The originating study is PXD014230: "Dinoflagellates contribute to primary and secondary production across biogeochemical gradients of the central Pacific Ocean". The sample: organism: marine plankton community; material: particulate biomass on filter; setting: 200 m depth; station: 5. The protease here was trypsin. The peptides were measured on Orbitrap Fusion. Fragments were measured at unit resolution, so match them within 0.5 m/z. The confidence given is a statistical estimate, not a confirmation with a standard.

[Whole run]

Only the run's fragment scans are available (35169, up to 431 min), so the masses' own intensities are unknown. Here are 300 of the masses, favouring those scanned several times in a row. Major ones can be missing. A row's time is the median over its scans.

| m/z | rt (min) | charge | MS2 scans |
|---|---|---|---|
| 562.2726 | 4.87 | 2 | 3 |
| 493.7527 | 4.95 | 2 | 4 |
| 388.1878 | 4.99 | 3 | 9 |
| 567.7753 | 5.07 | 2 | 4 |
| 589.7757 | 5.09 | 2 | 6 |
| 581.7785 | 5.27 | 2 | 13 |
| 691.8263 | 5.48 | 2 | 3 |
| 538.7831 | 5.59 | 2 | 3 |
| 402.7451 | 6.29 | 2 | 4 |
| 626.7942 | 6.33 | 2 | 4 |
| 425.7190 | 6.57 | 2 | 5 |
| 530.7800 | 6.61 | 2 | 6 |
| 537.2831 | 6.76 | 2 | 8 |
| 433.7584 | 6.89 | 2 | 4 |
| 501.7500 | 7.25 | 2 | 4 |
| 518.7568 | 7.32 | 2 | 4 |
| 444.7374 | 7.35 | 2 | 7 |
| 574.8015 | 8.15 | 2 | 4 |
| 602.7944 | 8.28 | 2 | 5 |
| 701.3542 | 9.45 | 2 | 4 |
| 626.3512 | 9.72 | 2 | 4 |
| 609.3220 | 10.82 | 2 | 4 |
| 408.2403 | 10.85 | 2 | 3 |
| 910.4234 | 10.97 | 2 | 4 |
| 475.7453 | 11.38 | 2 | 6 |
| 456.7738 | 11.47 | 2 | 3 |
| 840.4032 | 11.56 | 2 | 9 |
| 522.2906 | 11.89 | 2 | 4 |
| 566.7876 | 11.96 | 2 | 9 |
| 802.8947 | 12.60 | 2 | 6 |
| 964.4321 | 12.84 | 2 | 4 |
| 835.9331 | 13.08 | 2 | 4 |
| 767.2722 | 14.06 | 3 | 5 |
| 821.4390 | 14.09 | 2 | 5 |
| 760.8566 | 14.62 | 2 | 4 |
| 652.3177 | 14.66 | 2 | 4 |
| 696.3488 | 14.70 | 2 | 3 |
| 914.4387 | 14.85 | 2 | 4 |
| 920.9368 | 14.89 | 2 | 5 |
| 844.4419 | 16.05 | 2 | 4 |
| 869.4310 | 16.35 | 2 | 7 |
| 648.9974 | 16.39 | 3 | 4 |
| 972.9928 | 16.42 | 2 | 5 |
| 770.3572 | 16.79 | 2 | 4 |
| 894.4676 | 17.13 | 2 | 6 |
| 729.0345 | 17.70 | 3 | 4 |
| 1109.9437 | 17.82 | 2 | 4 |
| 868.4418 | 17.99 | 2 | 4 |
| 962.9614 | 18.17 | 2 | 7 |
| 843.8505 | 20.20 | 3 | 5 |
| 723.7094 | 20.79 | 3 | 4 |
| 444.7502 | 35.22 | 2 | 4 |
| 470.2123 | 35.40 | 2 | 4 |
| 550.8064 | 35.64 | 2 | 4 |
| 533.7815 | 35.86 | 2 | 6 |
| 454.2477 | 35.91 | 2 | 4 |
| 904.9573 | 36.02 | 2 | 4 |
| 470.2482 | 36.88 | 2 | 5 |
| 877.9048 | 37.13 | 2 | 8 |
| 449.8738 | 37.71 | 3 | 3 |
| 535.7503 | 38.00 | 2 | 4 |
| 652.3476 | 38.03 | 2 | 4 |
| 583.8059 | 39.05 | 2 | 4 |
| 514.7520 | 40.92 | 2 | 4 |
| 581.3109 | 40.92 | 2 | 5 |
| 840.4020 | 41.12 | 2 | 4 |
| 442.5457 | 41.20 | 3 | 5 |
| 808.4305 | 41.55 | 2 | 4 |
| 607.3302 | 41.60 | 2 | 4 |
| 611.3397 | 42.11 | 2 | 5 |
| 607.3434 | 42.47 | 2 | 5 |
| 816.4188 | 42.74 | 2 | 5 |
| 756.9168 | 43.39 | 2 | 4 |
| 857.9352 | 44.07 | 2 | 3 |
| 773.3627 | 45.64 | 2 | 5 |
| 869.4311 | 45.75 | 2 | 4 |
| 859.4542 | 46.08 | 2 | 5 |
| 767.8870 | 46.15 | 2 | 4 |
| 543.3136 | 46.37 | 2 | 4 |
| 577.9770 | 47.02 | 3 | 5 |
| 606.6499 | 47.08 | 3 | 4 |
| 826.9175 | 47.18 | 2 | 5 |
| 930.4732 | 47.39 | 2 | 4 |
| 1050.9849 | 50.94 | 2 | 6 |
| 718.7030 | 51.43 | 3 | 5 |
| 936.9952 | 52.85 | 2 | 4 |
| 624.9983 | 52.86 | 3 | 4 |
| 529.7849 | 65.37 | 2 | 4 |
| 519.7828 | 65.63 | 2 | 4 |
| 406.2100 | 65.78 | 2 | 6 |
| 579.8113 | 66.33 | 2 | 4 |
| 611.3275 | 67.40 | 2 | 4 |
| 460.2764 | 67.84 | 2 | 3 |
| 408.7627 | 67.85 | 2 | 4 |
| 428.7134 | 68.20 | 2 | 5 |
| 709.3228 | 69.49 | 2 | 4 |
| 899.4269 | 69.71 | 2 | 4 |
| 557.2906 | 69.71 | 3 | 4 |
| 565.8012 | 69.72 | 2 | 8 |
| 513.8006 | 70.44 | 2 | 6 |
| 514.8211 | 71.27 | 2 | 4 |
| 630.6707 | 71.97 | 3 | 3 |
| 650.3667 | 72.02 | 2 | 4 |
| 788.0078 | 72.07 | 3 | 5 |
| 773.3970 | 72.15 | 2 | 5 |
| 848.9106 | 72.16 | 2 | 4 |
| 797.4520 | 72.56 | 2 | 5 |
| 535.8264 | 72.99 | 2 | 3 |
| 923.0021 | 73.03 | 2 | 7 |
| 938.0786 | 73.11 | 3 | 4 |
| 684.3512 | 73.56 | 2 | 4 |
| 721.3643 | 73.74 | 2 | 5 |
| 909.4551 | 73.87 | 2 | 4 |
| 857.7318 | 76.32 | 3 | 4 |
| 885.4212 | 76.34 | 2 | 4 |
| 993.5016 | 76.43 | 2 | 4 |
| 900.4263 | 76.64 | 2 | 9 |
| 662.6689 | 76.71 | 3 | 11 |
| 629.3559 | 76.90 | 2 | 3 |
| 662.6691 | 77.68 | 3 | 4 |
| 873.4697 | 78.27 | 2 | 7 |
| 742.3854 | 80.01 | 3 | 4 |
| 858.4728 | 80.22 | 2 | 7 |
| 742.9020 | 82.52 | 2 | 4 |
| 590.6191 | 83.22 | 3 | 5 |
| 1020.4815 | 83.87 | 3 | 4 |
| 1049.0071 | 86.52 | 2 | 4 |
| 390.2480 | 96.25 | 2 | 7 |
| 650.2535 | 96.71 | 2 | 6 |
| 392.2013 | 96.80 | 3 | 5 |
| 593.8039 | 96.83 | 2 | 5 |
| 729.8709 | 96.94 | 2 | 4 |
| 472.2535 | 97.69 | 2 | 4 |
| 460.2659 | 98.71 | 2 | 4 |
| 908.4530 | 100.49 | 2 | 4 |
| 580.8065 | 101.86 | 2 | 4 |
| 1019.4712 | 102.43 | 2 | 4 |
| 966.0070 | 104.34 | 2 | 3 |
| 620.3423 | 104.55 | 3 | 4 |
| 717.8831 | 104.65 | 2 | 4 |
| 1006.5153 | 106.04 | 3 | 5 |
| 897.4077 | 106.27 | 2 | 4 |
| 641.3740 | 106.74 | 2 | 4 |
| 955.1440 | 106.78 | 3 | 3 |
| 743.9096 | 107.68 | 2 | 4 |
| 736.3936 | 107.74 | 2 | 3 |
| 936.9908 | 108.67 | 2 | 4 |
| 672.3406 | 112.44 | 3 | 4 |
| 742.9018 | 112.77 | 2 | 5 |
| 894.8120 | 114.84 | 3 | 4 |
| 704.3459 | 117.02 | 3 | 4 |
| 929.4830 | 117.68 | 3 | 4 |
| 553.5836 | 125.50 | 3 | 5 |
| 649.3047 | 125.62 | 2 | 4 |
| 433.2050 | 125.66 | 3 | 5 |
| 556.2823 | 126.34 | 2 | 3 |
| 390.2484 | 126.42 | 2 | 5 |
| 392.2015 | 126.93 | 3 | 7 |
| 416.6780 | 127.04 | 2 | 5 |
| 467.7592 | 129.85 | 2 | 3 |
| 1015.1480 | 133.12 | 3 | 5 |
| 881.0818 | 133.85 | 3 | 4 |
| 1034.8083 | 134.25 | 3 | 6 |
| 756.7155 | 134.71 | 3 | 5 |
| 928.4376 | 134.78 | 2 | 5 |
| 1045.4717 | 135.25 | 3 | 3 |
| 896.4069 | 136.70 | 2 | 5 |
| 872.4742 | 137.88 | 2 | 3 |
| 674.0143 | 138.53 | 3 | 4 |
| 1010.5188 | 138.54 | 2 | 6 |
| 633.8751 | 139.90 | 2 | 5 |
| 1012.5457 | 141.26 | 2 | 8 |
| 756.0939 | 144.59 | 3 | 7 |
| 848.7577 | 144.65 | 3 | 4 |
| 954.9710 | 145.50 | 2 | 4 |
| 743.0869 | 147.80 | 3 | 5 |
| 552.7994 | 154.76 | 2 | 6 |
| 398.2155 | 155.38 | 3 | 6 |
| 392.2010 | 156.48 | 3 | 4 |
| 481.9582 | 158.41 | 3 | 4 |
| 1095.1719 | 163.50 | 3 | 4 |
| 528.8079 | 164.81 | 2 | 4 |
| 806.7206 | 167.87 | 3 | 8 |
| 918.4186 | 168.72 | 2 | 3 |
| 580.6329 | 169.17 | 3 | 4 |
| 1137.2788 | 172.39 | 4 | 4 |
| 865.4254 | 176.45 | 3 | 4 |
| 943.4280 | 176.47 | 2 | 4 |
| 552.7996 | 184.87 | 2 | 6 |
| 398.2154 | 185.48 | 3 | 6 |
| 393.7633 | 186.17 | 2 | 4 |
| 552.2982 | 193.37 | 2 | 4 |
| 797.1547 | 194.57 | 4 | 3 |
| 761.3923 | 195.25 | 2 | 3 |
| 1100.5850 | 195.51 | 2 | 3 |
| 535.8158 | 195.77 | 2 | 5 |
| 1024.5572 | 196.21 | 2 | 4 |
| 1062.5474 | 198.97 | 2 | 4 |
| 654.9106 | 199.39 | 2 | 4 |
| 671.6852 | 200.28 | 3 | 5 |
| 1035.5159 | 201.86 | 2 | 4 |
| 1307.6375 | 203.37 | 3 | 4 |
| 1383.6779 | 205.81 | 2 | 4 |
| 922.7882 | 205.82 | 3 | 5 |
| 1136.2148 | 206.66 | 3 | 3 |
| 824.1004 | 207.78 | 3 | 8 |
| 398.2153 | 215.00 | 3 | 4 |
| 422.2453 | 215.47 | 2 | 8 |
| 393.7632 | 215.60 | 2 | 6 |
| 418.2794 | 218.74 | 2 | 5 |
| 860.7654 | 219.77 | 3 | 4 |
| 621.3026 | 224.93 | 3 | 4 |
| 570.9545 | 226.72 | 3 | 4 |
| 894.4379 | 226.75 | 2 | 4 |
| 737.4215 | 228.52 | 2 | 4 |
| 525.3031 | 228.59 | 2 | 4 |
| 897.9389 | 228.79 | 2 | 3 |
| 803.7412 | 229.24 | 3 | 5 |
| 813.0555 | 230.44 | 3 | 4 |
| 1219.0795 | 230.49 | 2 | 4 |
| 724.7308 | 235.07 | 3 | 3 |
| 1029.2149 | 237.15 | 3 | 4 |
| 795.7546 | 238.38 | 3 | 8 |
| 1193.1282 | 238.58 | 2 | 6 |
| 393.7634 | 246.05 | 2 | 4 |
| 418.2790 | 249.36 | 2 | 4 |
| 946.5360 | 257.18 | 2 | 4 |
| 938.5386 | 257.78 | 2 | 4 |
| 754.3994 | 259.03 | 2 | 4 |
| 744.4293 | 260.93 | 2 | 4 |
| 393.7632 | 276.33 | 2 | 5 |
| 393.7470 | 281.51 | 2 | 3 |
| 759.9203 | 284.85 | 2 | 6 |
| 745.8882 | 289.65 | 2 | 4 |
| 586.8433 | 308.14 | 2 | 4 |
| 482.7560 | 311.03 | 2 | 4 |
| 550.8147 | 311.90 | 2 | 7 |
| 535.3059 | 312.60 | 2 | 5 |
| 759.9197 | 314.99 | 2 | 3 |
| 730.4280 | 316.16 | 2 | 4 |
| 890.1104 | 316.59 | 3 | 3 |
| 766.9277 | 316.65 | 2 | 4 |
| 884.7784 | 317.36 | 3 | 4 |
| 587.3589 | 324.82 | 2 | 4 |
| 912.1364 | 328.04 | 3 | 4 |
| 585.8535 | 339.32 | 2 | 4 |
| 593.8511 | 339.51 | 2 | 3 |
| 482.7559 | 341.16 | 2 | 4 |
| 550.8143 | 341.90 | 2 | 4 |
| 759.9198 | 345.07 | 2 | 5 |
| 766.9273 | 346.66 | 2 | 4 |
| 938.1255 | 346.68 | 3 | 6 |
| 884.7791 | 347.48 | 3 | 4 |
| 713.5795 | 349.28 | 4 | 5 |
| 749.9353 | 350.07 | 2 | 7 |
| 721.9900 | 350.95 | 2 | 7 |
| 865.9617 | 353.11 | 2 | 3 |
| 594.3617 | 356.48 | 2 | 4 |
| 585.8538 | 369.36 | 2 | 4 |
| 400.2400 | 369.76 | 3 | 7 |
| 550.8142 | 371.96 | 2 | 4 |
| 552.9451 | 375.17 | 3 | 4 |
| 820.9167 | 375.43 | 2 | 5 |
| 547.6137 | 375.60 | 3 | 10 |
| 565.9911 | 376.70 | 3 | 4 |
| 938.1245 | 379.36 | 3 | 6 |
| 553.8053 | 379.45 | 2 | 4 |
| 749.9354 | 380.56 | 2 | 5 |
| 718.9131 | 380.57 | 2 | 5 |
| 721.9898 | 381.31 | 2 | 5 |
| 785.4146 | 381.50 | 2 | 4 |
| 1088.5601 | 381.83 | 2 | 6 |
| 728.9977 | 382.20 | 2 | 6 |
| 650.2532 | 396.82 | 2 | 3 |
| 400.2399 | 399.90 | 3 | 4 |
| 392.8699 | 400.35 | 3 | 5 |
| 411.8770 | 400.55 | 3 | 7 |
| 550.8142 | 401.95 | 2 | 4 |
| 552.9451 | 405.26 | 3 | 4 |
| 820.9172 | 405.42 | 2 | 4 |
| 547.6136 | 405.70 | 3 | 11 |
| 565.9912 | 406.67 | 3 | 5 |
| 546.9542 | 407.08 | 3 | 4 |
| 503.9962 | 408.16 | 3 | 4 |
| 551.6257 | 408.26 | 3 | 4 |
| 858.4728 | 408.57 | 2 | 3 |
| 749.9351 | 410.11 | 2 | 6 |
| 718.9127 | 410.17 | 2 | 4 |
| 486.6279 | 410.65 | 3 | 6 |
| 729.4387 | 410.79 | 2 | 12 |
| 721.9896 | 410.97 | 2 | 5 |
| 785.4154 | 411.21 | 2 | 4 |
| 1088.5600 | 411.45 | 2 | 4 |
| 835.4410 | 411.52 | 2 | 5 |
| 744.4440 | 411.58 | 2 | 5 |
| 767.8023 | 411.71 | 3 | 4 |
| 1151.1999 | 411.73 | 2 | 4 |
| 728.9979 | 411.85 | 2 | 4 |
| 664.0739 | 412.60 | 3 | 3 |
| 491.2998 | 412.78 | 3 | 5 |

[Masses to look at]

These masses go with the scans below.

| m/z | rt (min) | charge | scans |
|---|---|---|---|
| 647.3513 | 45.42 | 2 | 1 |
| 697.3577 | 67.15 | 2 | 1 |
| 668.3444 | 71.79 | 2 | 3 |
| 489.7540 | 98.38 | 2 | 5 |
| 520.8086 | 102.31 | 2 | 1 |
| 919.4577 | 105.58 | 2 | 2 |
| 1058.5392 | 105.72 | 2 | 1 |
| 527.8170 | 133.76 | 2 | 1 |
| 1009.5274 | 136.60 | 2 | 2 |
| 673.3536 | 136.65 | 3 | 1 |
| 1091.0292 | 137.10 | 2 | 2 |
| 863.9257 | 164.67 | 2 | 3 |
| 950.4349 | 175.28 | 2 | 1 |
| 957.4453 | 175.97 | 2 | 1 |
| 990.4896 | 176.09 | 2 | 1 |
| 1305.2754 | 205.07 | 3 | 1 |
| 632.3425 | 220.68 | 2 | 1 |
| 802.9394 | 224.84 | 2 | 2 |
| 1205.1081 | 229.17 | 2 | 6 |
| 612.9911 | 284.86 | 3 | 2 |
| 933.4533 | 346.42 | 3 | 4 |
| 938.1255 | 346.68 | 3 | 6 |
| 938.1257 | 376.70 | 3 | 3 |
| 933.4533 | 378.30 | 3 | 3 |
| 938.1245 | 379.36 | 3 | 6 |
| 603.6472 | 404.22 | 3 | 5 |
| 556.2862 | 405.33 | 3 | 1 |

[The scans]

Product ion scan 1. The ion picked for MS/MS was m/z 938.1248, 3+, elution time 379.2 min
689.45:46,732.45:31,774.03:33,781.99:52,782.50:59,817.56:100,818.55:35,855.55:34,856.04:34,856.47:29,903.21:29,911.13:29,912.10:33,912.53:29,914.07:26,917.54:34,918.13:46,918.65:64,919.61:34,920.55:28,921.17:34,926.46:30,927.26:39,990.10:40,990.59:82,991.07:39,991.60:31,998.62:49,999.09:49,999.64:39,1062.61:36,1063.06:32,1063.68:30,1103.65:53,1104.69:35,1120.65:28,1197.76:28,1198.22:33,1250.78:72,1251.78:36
Peptide matches:
  AGPYGQLFRPDNFVFGQTGAGNNWAK (confidence 90%)
What each peak is: 689.45 [y6+], 732.45 [b13++], 781.99 [b14++], 817.56 [y8+], 818.55 [y8+ M+1], 855.55 [b15++], 903.21 [y17-H2O++], 912.10 [y17++], 918.65 [y9+], 919.61 [y9+ M+1], 990.10 [y18++], 998.62 [b18++], 1062.61 [b20++], 1103.65 [y11+], 1104.69 [y11+ M+1], 1250.78 [y12+], 1251.78 [y12+ M+1]

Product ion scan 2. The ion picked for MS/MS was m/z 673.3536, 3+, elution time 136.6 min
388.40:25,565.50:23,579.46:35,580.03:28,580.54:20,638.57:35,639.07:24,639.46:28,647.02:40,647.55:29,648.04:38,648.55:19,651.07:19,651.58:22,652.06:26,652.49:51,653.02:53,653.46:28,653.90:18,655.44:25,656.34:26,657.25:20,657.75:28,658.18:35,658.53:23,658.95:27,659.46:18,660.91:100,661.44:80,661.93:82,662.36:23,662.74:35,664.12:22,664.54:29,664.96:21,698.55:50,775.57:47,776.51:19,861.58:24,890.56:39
Peptide matches:
  ALTELGIYPAVDPLDSTSR (confidence 90%)
What each peak is: 388.40 [y7++], 565.50 [y5+], 579.46 [y11++], 660.91 [y12++], 698.55 [b7+], 775.57 [y7+], 776.51 [y7+ M+1], 861.58 [b8+], 890.56 [y8+]

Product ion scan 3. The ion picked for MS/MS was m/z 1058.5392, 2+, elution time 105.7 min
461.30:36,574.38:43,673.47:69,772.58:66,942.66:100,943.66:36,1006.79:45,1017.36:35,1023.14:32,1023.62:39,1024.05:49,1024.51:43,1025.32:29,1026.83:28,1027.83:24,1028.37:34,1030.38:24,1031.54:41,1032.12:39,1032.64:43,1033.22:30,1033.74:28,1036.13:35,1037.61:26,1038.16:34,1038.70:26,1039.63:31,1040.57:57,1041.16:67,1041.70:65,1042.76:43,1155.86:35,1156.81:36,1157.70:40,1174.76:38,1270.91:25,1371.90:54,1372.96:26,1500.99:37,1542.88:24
Peptide matches:
  GM[+15.9949]ALNLETDNVGIVVLGNDR (confidence 99%)
What each peak is: 461.30 [y4+], 574.38 [y5+], 673.47 [y6+], 772.58 [y7+], 942.66 [y9+], 943.66 [y9+ M+1], 1030.38 [y19++], 1041.70 [y10+], 1042.76 [y10+ M+1], 1155.86 [y11+], 1174.76 [b11+], 1270.91 [y12+], 1371.90 [y13+], 1372.96 [y13+ M+1], 1500.99 [y14+], 1542.88 [b15+]

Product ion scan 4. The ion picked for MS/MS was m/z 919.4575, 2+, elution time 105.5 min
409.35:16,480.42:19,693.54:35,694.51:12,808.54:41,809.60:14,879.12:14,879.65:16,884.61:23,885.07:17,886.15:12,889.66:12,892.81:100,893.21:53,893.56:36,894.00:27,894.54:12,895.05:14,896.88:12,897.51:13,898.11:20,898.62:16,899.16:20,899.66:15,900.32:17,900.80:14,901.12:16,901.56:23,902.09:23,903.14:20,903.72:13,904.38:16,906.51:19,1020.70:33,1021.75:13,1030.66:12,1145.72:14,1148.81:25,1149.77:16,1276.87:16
Peptide matches:
  FGLDEQQVLDNVAYAR (confidence 90%)
What each peak is: 409.35 [y3+], 480.42 [y4+], 693.54 [y6+], 694.51 [y6+ M+1], 808.54 [y7+], 809.60 [y7+ M+1], 1020.70 [y9+], 1021.75 [y9+ M+1], 1030.66 [b9+], 1145.72 [b10+], 1148.81 [y10+], 1149.77 [y10+ M+1], 1276.87 [y11+]

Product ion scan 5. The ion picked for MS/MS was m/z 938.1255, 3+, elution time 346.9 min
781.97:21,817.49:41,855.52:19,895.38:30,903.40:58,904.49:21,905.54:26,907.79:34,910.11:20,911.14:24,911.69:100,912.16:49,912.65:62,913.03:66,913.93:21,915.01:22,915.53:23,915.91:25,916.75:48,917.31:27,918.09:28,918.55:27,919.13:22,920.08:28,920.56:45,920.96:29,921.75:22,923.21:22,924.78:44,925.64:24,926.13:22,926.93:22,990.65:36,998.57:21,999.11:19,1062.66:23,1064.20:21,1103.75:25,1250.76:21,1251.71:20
The same precursor as scan 1, but 32 min earlier. Recurring here: that scan's b15++, b18++, b20++, y8+, y9+, y11+, y12+ and y17++.
Peptide matches:
  AGPYGQLFRPDNFVFGQTGAGNNWAK (confidence 55%)
What each peak is: 781.97 [b14++], 817.49 [y8+], 855.52 [b15++], 912.16 [y17++], 918.55 [y9+], 990.65 [b9+], 998.57 [b18++], 1062.66 [b20++], 1103.75 [y11+], 1250.76 [y12+], 1251.71 [y12+ M+1]

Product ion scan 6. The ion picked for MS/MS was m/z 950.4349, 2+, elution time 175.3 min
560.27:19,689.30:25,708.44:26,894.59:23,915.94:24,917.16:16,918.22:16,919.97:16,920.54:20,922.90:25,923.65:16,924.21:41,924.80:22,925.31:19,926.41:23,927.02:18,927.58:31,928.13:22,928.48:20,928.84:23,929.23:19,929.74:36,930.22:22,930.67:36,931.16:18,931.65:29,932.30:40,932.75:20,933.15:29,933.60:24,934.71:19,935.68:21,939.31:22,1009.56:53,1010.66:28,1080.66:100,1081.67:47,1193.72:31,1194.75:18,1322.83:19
Peptide matches:
  EEGFDEIADWFETLAK (confidence 90%)
What each peak is: 560.27 [b5-H2O+], 689.30 [b6-H2O+], 708.44 [y6+], 894.59 [y7+], 1009.56 [y8+], 1010.66 [y8+ M+1], 1080.66 [y9+], 1081.67 [y9+ M+1], 1193.72 [y10+], 1194.75 [y10+ M+1], 1322.83 [y11+]

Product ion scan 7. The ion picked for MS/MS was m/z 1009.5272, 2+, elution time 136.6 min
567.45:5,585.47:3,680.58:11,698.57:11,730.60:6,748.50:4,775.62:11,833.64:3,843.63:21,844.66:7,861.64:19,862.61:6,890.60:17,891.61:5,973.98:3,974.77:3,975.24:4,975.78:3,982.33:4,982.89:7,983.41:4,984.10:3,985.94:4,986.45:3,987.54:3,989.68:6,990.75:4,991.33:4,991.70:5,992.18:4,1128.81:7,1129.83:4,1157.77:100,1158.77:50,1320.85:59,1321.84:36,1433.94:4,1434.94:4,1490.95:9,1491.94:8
The same neutral mass as scan 2, at another charge and at about the same time. The peaks in common include scan 2's b7+, b8+, y7+ and y8+.
Peptide matches:
  ALTELGIYPAVDPLDSTSR (confidence 90%)
What each peak is: 567.45 [b6-H2O+], 585.47 [b6+], 680.58 [b7-H2O+], 698.57 [b7+], 775.62 [y7+], 833.64 [a8+], 843.63 [b8-H2O+], 861.64 [b8+], 862.61 [b8+ M+1], 890.60 [y8+], 891.61 [y8+ M+1], 989.68 [y9+], 990.75 [y9+ M+1], 1128.81 [b11+], 1129.83 [b11+ M+1], 1157.77 [y11+], 1158.77 [y11+ M+1], 1320.85 [y12+], 1321.84 [y12+ M+1], 1433.94 [y13+], 1434.94 [y13+ M+1], 1490.95 [y14+], 1491.94 [y14+ M+1]

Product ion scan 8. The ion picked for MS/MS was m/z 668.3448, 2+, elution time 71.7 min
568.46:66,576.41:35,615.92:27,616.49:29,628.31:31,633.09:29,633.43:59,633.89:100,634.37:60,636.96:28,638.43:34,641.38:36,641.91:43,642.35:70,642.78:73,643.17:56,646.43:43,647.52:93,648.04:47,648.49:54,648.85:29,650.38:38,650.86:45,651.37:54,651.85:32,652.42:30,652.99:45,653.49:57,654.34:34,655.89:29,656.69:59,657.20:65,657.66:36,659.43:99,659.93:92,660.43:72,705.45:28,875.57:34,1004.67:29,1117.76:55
Peptide matches:
  AM[+15.9949]LEDIATLTGGK (confidence 99%)
What each peak is: 576.41 [y6+], 633.09 [y12++], 647.52 [y7+], 659.43 [prec-H2O++], 875.57 [y9+], 1004.67 [y10+], 1117.76 [y11+]

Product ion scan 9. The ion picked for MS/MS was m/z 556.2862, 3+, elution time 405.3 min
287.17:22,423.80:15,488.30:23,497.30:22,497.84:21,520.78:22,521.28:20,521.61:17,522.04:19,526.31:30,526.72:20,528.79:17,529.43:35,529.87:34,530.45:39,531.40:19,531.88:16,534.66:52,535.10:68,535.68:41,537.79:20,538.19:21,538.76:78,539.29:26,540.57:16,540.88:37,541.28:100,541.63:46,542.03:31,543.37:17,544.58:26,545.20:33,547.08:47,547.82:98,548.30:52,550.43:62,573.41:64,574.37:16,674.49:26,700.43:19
Peptide matches:
  LHFFM[+15.9949]PGFTPLTSR (confidence 90%)
What each peak is: 423.80 [b7++], 488.30 [y9++ or b8-H2O++], 497.30 [b8++], 545.20 [b4+], 547.82 [b9++], 550.43 [prec-H2O+++], 573.41 [y5+], 574.37 [y5+ M+1], 674.49 [y6+]

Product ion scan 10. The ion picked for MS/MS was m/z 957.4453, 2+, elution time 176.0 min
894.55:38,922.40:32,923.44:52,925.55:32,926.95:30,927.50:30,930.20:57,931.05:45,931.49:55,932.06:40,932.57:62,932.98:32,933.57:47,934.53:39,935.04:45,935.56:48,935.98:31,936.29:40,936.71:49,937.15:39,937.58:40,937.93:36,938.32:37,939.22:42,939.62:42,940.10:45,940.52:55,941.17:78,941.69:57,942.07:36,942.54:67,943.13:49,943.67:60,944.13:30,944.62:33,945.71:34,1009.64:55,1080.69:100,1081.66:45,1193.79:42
Peptide matches: unidentified

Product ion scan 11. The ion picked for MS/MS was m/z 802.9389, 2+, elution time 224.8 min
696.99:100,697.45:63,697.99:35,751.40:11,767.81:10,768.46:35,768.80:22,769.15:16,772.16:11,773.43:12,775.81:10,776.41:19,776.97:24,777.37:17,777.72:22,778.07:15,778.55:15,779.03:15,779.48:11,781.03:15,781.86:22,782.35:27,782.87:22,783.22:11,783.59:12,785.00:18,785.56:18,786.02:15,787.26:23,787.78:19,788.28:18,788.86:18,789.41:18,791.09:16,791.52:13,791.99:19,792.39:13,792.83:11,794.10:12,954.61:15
Peptide matches:
  LVPEVLSVC[+57.0215]SVQFK (confidence 60%)
What each peak is: 696.99 [y12++], 768.46 [y6+], 794.10 [prec-H2O++], 954.61 [y8+]

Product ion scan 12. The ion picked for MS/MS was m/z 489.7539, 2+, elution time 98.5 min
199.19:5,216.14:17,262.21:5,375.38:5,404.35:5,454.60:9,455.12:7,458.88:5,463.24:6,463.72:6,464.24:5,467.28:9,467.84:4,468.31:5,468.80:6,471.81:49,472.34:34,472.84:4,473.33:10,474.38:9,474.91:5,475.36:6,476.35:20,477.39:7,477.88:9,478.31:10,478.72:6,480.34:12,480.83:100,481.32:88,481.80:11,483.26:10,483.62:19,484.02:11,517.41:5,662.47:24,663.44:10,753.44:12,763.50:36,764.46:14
Peptide matches:
  NTTWTLSR (confidence 99%)
What each peak is: 199.19 [b2-NH3+], 216.14 [b2+], 262.21 [y2+], 375.38 [y3+], 476.35 [y4+], 477.39 [y4+ M+1], 480.83 [prec-H2O++], 662.47 [y5+], 663.44 [y5+ M+1], 763.50 [y6+], 764.46 [y6+ M+1]

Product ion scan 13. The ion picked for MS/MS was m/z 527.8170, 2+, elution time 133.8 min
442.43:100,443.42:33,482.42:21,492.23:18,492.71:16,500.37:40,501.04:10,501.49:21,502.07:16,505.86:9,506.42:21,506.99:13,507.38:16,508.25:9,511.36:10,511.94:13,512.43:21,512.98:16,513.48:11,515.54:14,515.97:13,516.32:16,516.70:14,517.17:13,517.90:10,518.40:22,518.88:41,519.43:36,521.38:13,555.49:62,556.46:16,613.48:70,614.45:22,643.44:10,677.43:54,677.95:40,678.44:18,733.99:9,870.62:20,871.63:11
Peptide matches: unidentified

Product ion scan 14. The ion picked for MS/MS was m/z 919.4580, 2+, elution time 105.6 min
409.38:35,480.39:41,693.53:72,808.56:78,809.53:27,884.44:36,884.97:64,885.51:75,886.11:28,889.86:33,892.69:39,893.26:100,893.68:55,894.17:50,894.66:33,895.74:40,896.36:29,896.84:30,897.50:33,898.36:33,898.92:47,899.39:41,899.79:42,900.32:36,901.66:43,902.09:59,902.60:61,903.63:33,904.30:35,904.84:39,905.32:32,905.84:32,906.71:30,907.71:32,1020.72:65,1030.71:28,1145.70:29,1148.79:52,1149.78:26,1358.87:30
Same precursor as scan 4 and at about the same time. The peaks in common include that scan's b9+, b10+, y3+, y4+, y6+, y7+, y9+ and y10+.
Peptide matches:
  FGLDEQQVLDNVAYAR (confidence 90%)
What each peak is: 409.38 [y3+], 480.39 [y4+], 693.53 [y6+], 808.56 [y7+], 809.53 [y7+ M+1], 1020.72 [y9+], 1030.71 [b9+], 1145.70 [b10+], 1148.79 [y10+], 1149.78 [y10+ M+1], 1358.87 [b12+]

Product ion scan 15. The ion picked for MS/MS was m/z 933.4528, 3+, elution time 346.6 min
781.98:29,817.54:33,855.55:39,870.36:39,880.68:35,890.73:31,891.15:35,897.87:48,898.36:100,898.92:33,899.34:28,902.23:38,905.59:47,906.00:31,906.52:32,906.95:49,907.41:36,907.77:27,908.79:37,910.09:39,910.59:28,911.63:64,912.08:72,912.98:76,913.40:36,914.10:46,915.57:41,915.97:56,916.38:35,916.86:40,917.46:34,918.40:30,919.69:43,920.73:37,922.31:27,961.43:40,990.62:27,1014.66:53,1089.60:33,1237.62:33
Peptide matches:
  AGPYGQLFRPDNFVFGQSGAGNNWAK (confidence 25%)
  SGPFGQIFRPDNFVFGQSGAGNNWAK (confidence 20%)
What each peak is (top candidate): 781.98 [b14++], 817.54 [y8+], 855.55 [b15++], 990.62 [b9+], 1089.60 [y11+]

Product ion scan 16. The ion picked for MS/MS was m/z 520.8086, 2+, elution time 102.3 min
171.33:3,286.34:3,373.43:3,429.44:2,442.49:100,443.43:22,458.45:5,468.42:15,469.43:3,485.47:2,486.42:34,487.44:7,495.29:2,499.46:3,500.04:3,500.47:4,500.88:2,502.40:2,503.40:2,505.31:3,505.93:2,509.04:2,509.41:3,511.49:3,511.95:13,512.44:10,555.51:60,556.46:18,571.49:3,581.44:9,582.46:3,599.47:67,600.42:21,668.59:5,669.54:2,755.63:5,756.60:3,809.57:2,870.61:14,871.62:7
Peptide matches:
  AVDSLIPIGR (confidence 99%)
What each peak is: 171.33 [b2+], 286.34 [b3+], 373.43 [b4+], 442.49 [y4+], 443.43 [y4+ M+1], 458.45 [a5+], 468.42 [b5-H2O+], 469.43 [b5-H2O+ M+1], 485.47 [y9++], 486.42 [b5+], 487.44 [b5+ M+1], 511.95 [prec-H2O++], 555.51 [y5+], 556.46 [y5+ M+1], 571.49 [a6+], 581.44 [b6-H2O+], 599.47 [b6+], 600.42 [b6+ M+1], 668.59 [y6+], 669.54 [y6+ M+1], 755.63 [y7+], 756.60 [y7+ M+1], 809.57 [b8+], 870.61 [y8+], 871.62 [y8+ M+1]

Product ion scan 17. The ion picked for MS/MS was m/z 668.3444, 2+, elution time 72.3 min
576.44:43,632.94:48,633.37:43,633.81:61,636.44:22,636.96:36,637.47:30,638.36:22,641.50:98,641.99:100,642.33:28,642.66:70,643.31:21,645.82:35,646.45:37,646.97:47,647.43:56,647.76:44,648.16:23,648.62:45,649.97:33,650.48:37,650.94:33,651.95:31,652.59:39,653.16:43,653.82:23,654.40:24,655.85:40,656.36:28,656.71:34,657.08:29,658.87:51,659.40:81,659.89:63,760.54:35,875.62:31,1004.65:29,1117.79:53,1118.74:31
Same precursor as scan 8. The peaks in common include that scan's y7+, y9+, y10+, y11+ and y12++.
Peptide matches:
  AM[+15.9949]LEDIATLTGGK (confidence 99%)
What each peak is: 576.44 [y6+ or b5+], 632.94 [y12++], 647.43 [y7+], 659.40 [prec-H2O++], 760.54 [y8+], 875.62 [y9+], 1004.65 [y10+], 1117.79 [y11+], 1118.74 [y11+ M+1]

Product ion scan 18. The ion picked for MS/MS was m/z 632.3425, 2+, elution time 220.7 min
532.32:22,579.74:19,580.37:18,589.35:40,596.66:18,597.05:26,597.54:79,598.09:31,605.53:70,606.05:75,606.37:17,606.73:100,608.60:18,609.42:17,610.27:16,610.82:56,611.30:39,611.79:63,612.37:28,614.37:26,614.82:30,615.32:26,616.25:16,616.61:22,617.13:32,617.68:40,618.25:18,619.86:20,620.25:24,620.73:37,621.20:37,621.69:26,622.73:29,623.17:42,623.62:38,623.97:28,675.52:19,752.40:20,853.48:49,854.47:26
Peptide matches:
  LALITYGPC[+57.0215]AGK (confidence 90%)
What each peak is: 532.32 [y5+], 589.35 [y6+], 623.17 [prec-H2O++], 675.52 [b6+], 752.40 [y7+], 853.48 [y8+], 854.47 [y8+ M+1]

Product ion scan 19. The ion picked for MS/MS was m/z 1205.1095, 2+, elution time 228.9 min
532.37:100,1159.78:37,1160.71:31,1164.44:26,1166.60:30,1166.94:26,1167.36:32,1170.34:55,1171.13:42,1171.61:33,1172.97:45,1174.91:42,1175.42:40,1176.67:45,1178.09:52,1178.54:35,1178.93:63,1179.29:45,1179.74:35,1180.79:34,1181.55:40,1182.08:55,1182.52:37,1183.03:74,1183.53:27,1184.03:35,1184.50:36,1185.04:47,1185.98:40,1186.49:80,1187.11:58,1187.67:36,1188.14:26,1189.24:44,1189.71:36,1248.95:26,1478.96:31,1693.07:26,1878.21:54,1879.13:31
Peptide matches: unidentified

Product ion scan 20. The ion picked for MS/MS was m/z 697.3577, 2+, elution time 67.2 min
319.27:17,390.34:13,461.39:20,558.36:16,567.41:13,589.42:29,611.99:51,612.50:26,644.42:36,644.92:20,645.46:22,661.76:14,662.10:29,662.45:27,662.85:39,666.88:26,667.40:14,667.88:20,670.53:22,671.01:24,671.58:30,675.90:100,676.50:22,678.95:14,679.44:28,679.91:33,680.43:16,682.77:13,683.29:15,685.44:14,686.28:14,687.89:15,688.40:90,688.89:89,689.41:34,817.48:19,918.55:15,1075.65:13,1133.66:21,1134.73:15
Peptide matches: unassigned

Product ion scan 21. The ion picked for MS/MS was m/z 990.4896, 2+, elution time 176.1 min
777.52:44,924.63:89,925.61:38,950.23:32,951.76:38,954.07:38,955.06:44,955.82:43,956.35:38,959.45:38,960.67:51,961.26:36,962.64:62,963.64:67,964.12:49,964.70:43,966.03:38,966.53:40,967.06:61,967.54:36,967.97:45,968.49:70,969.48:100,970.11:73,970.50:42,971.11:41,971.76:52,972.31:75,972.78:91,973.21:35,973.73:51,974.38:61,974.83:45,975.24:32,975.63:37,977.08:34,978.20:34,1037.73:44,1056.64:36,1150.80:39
Peptide matches:
  DEENQDVLLFIDNIFR (confidence 90%)
What each peak is: 777.52 [y6+], 924.63 [y7+], 925.61 [y7+ M+1], 1037.73 [y8+], 1056.64 [b9+], 1150.80 [y9+]

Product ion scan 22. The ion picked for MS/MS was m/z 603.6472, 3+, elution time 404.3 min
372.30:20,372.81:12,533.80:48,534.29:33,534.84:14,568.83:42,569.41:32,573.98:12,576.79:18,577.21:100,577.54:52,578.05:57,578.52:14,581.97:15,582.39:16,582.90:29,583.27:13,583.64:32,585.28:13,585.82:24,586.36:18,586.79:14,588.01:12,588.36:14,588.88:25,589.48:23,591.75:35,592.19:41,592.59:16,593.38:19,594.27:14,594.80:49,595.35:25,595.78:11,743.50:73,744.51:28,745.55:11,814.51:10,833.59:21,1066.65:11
Peptide matches:
  IHFM[+15.9949]LSSYAPVISAEK (confidence 30%)
  IH[+15.9949]FMLSSYAPVISAEK (confidence 5%)
What each peak is (top candidate): 372.30 [y7++], 533.80 [b9++], 576.79 [y11++], 582.39 [b10++], 743.50 [y7+], 744.51 [y7+ M+1], 814.51 [y8+], 1066.65 [b9+]

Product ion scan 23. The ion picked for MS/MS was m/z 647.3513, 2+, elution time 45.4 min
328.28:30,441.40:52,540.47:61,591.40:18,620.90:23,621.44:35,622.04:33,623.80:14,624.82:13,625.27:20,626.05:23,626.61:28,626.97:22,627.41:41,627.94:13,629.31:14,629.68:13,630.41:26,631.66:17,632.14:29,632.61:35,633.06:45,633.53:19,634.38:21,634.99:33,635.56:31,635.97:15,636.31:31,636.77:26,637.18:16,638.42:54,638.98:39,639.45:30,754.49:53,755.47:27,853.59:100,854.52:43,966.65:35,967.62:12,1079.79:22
Peptide matches:
  DVLIVYDDLTK (confidence 99%)
What each peak is: 328.28 [b3+], 441.40 [b4+], 540.47 [b5+], 591.40 [y5+], 638.42 [prec-H2O++], 754.49 [y6+], 755.47 [y6+ M+1], 853.59 [y7+], 854.52 [y7+ M+1], 966.65 [y8+], 967.62 [y8+ M+1], 1079.79 [y9+]

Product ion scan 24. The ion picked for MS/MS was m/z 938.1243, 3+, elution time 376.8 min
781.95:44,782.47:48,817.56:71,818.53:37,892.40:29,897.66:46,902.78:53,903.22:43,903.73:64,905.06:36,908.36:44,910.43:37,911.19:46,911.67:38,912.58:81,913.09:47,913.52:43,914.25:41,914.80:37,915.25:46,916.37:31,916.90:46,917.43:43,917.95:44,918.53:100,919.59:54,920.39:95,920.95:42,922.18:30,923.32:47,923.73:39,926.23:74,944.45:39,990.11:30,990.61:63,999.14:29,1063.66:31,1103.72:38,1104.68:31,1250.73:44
Same precursor as scan 1, but 2 min earlier. The peaks in common include scan 1's b14++, y8+, y9+, y11+, y12+ and y18++.
Peptide matches:
  AGPYGQLFRPDNFVFGQTGAGNNWAK (confidence 85%)
What each peak is: 781.95 [b14++], 817.56 [y8+], 818.53 [y8+ M+1], 918.53 [y9+], 919.59 [y9+ M+1], 990.11 [y18++], 990.61 [b9+], 1063.66 [y19++], 1103.72 [y11+], 1104.68 [y11+ M+1], 1250.73 [y12+]

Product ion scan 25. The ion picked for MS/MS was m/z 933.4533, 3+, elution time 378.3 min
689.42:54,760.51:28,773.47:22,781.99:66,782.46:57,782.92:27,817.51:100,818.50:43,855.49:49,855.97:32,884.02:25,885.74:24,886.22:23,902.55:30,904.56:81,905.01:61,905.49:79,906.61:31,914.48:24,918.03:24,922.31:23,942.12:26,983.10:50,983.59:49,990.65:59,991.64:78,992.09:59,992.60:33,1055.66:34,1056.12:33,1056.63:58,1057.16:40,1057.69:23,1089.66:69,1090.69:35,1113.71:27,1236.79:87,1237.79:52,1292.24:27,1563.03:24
Peptide matches:
  SGPFGQIFRPDNFVFGQSGAGNNWAK (confidence 45%)
  AGPYGQLFRPDNFVFGQSGAGNNWAK (confidence 45%)
What each peak is (top candidate): 689.42 [y6+], 760.51 [y7+], 781.99 [b14++], 817.51 [y8+], 818.50 [y8+ M+1], 855.49 [b15++], 884.02 [b16++], 885.74 [y24+++], 904.56 [y9+], 905.01 [y17++], 983.10 [y18++], 990.65 [b9+], 991.64 [b18++], 1055.66 [b20++], 1056.63 [y19++], 1089.66 [y11+], 1090.69 [y11+ M+1], 1236.79 [y12+], 1237.79 [y12+ M+1], 1563.03 [b14+]

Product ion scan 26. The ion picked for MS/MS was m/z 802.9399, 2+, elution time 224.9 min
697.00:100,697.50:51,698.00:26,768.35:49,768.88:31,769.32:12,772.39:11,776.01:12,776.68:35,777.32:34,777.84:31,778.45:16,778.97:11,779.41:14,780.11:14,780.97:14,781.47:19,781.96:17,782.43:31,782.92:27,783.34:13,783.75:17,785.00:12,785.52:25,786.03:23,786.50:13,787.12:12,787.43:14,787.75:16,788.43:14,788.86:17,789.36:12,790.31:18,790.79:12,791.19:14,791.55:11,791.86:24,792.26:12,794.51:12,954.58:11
Peptide matches:
  LVPEVLSVC[+57.0215]SVQFK (confidence 60%)
What each peak is: 697.00 [y12++], 768.35 [y6+], 954.58 [y8+]

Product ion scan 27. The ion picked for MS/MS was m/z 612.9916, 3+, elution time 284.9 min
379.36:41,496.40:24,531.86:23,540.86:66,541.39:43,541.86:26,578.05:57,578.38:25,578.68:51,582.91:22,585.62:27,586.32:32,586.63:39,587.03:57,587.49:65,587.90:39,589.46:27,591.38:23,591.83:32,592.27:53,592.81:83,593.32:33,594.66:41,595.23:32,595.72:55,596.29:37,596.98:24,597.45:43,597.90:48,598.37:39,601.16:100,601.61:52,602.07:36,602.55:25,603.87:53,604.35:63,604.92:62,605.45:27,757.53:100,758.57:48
Peptide matches: no peptide assigned

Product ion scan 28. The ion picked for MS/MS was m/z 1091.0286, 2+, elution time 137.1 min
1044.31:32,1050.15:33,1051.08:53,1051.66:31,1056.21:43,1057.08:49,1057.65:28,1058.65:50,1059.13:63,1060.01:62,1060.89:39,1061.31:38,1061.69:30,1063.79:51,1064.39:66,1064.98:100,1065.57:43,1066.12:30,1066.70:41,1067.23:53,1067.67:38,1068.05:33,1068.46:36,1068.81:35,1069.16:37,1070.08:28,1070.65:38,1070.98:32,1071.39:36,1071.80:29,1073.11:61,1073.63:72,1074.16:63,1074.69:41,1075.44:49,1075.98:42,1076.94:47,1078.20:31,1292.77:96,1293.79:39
Peptide matches:
  LASLEDFISM[+15.9949]QNEELAAQR (confidence 60%)
What each peak is: 1058.65 [y9+], 1292.77 [y11+], 1293.79 [y11+ M+1]

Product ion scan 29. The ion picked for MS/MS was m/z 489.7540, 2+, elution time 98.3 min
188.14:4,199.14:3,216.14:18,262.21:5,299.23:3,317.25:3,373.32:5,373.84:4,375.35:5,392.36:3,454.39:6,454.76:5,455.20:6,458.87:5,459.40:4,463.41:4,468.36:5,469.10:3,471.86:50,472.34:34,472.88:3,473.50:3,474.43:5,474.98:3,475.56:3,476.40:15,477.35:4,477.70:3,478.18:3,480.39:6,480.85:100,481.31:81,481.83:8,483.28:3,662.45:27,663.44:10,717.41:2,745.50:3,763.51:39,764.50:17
The same precursor as scan 12 and at about the same time. Shared peaks include that scan's b2+, y2+, y3+, y4+, y5+ and y6+.
Peptide matches:
  NTTWTLSR (confidence 98%)
What each peak is: 188.14 [a2+], 199.14 [b2-NH3+], 216.14 [b2+], 262.21 [y2+], 299.23 [b3-H2O+], 317.25 [b3+], 375.35 [y3+], 459.40 [y4-NH3+], 476.40 [y4+], 477.35 [y4+ M+1], 480.85 [prec-H2O++], 662.45 [y5+], 663.44 [y5+ M+1], 717.41 [b6+], 745.50 [y6-H2O+], 763.51 [y6+], 764.50 [y6+ M+1]

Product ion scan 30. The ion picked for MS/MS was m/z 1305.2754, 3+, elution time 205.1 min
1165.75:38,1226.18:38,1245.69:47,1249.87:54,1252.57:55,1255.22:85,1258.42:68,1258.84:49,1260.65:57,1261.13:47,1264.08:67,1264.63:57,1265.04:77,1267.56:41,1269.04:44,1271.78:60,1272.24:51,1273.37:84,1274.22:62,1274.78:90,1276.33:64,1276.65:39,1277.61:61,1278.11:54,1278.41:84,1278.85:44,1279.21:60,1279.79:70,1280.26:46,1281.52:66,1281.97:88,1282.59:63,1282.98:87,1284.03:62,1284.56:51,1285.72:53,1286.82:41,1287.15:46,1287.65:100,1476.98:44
Peptide matches: unassigned

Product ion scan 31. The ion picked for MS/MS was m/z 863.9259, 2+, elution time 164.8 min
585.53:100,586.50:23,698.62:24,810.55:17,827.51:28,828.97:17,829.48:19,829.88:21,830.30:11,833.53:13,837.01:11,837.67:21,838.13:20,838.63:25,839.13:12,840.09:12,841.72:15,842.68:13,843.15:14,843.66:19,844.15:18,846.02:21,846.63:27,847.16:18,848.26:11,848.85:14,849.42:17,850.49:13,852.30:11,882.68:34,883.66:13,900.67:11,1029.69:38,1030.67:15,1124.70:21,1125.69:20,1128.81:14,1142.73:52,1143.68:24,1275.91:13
Peptide matches:
  NSSYFVEW[+15.9949]IPNNIK (confidence 40%)
What each peak is: 585.53 [y5+], 586.50 [y5+ M+1], 698.62 [y6+], 810.55 [b7-NH3+], 827.51 [b7+], 900.67 [y7+], 1029.69 [y8+], 1030.67 [y8+ M+1], 1124.70 [b9-H2O+], 1128.81 [y9+], 1142.73 [b9+], 1143.68 [b9+ M+1], 1275.91 [y10+]

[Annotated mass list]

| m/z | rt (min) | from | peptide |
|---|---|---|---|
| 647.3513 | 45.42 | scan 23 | DVLIVYDDLTK |
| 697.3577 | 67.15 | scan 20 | unassigned |
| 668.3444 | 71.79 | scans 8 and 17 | AM[+15.9949]LEDIATLTGGK |
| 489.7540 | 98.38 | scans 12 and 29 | NTTWTLSR |
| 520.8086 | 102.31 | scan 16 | AVDSLIPIGR |
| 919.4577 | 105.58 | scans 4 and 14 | FGLDEQQVLDNVAYAR |
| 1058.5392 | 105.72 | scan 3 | GM[+15.9949]ALNLETDNVGIVVLGNDR |
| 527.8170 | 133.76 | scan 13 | unassigned |
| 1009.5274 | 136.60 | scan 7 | ALTELGIYPAVDPLDSTSR |
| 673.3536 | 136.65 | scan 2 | ALTELGIYPAVDPLDSTSR |
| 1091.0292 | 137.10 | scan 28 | LASLEDFISM[+15.9949]QNEELAAQR (uncertain) |
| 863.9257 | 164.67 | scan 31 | NSSYFVEW[+15.9949]IPNNIK (only a guess) |
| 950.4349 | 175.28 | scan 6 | EEGFDEIADWFETLAK |
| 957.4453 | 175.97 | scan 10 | unassigned |
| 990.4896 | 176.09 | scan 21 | DEENQDVLLFIDNIFR |
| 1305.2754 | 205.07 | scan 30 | unassigned |
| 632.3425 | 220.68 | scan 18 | LALITYGPC[+57.0215]AGK |
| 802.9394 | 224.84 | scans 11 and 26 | LVPEVLSVC[+57.0215]SVQFK (uncertain) |
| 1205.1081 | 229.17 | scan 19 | unassigned |
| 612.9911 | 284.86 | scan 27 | unassigned |
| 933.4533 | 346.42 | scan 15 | AGPYGQLFRPDNFVFGQSGAGNNWAK (only a guess) |
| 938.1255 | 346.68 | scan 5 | AGPYGQLFRPDNFVFGQTGAGNNWAK (uncertain) |
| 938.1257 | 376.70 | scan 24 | AGPYGQLFRPDNFVFGQTGAGNNWAK |
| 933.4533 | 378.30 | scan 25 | SGPFGQIFRPDNFVFGQSGAGNNWAK (only a guess) |
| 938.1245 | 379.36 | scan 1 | AGPYGQLFRPDNFVFGQTGAGNNWAK |
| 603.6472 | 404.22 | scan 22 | IHFM[+15.9949]LSSYAPVISAEK (only a guess) |
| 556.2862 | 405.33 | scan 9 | LHFFM[+15.9949]PGFTPLTSR |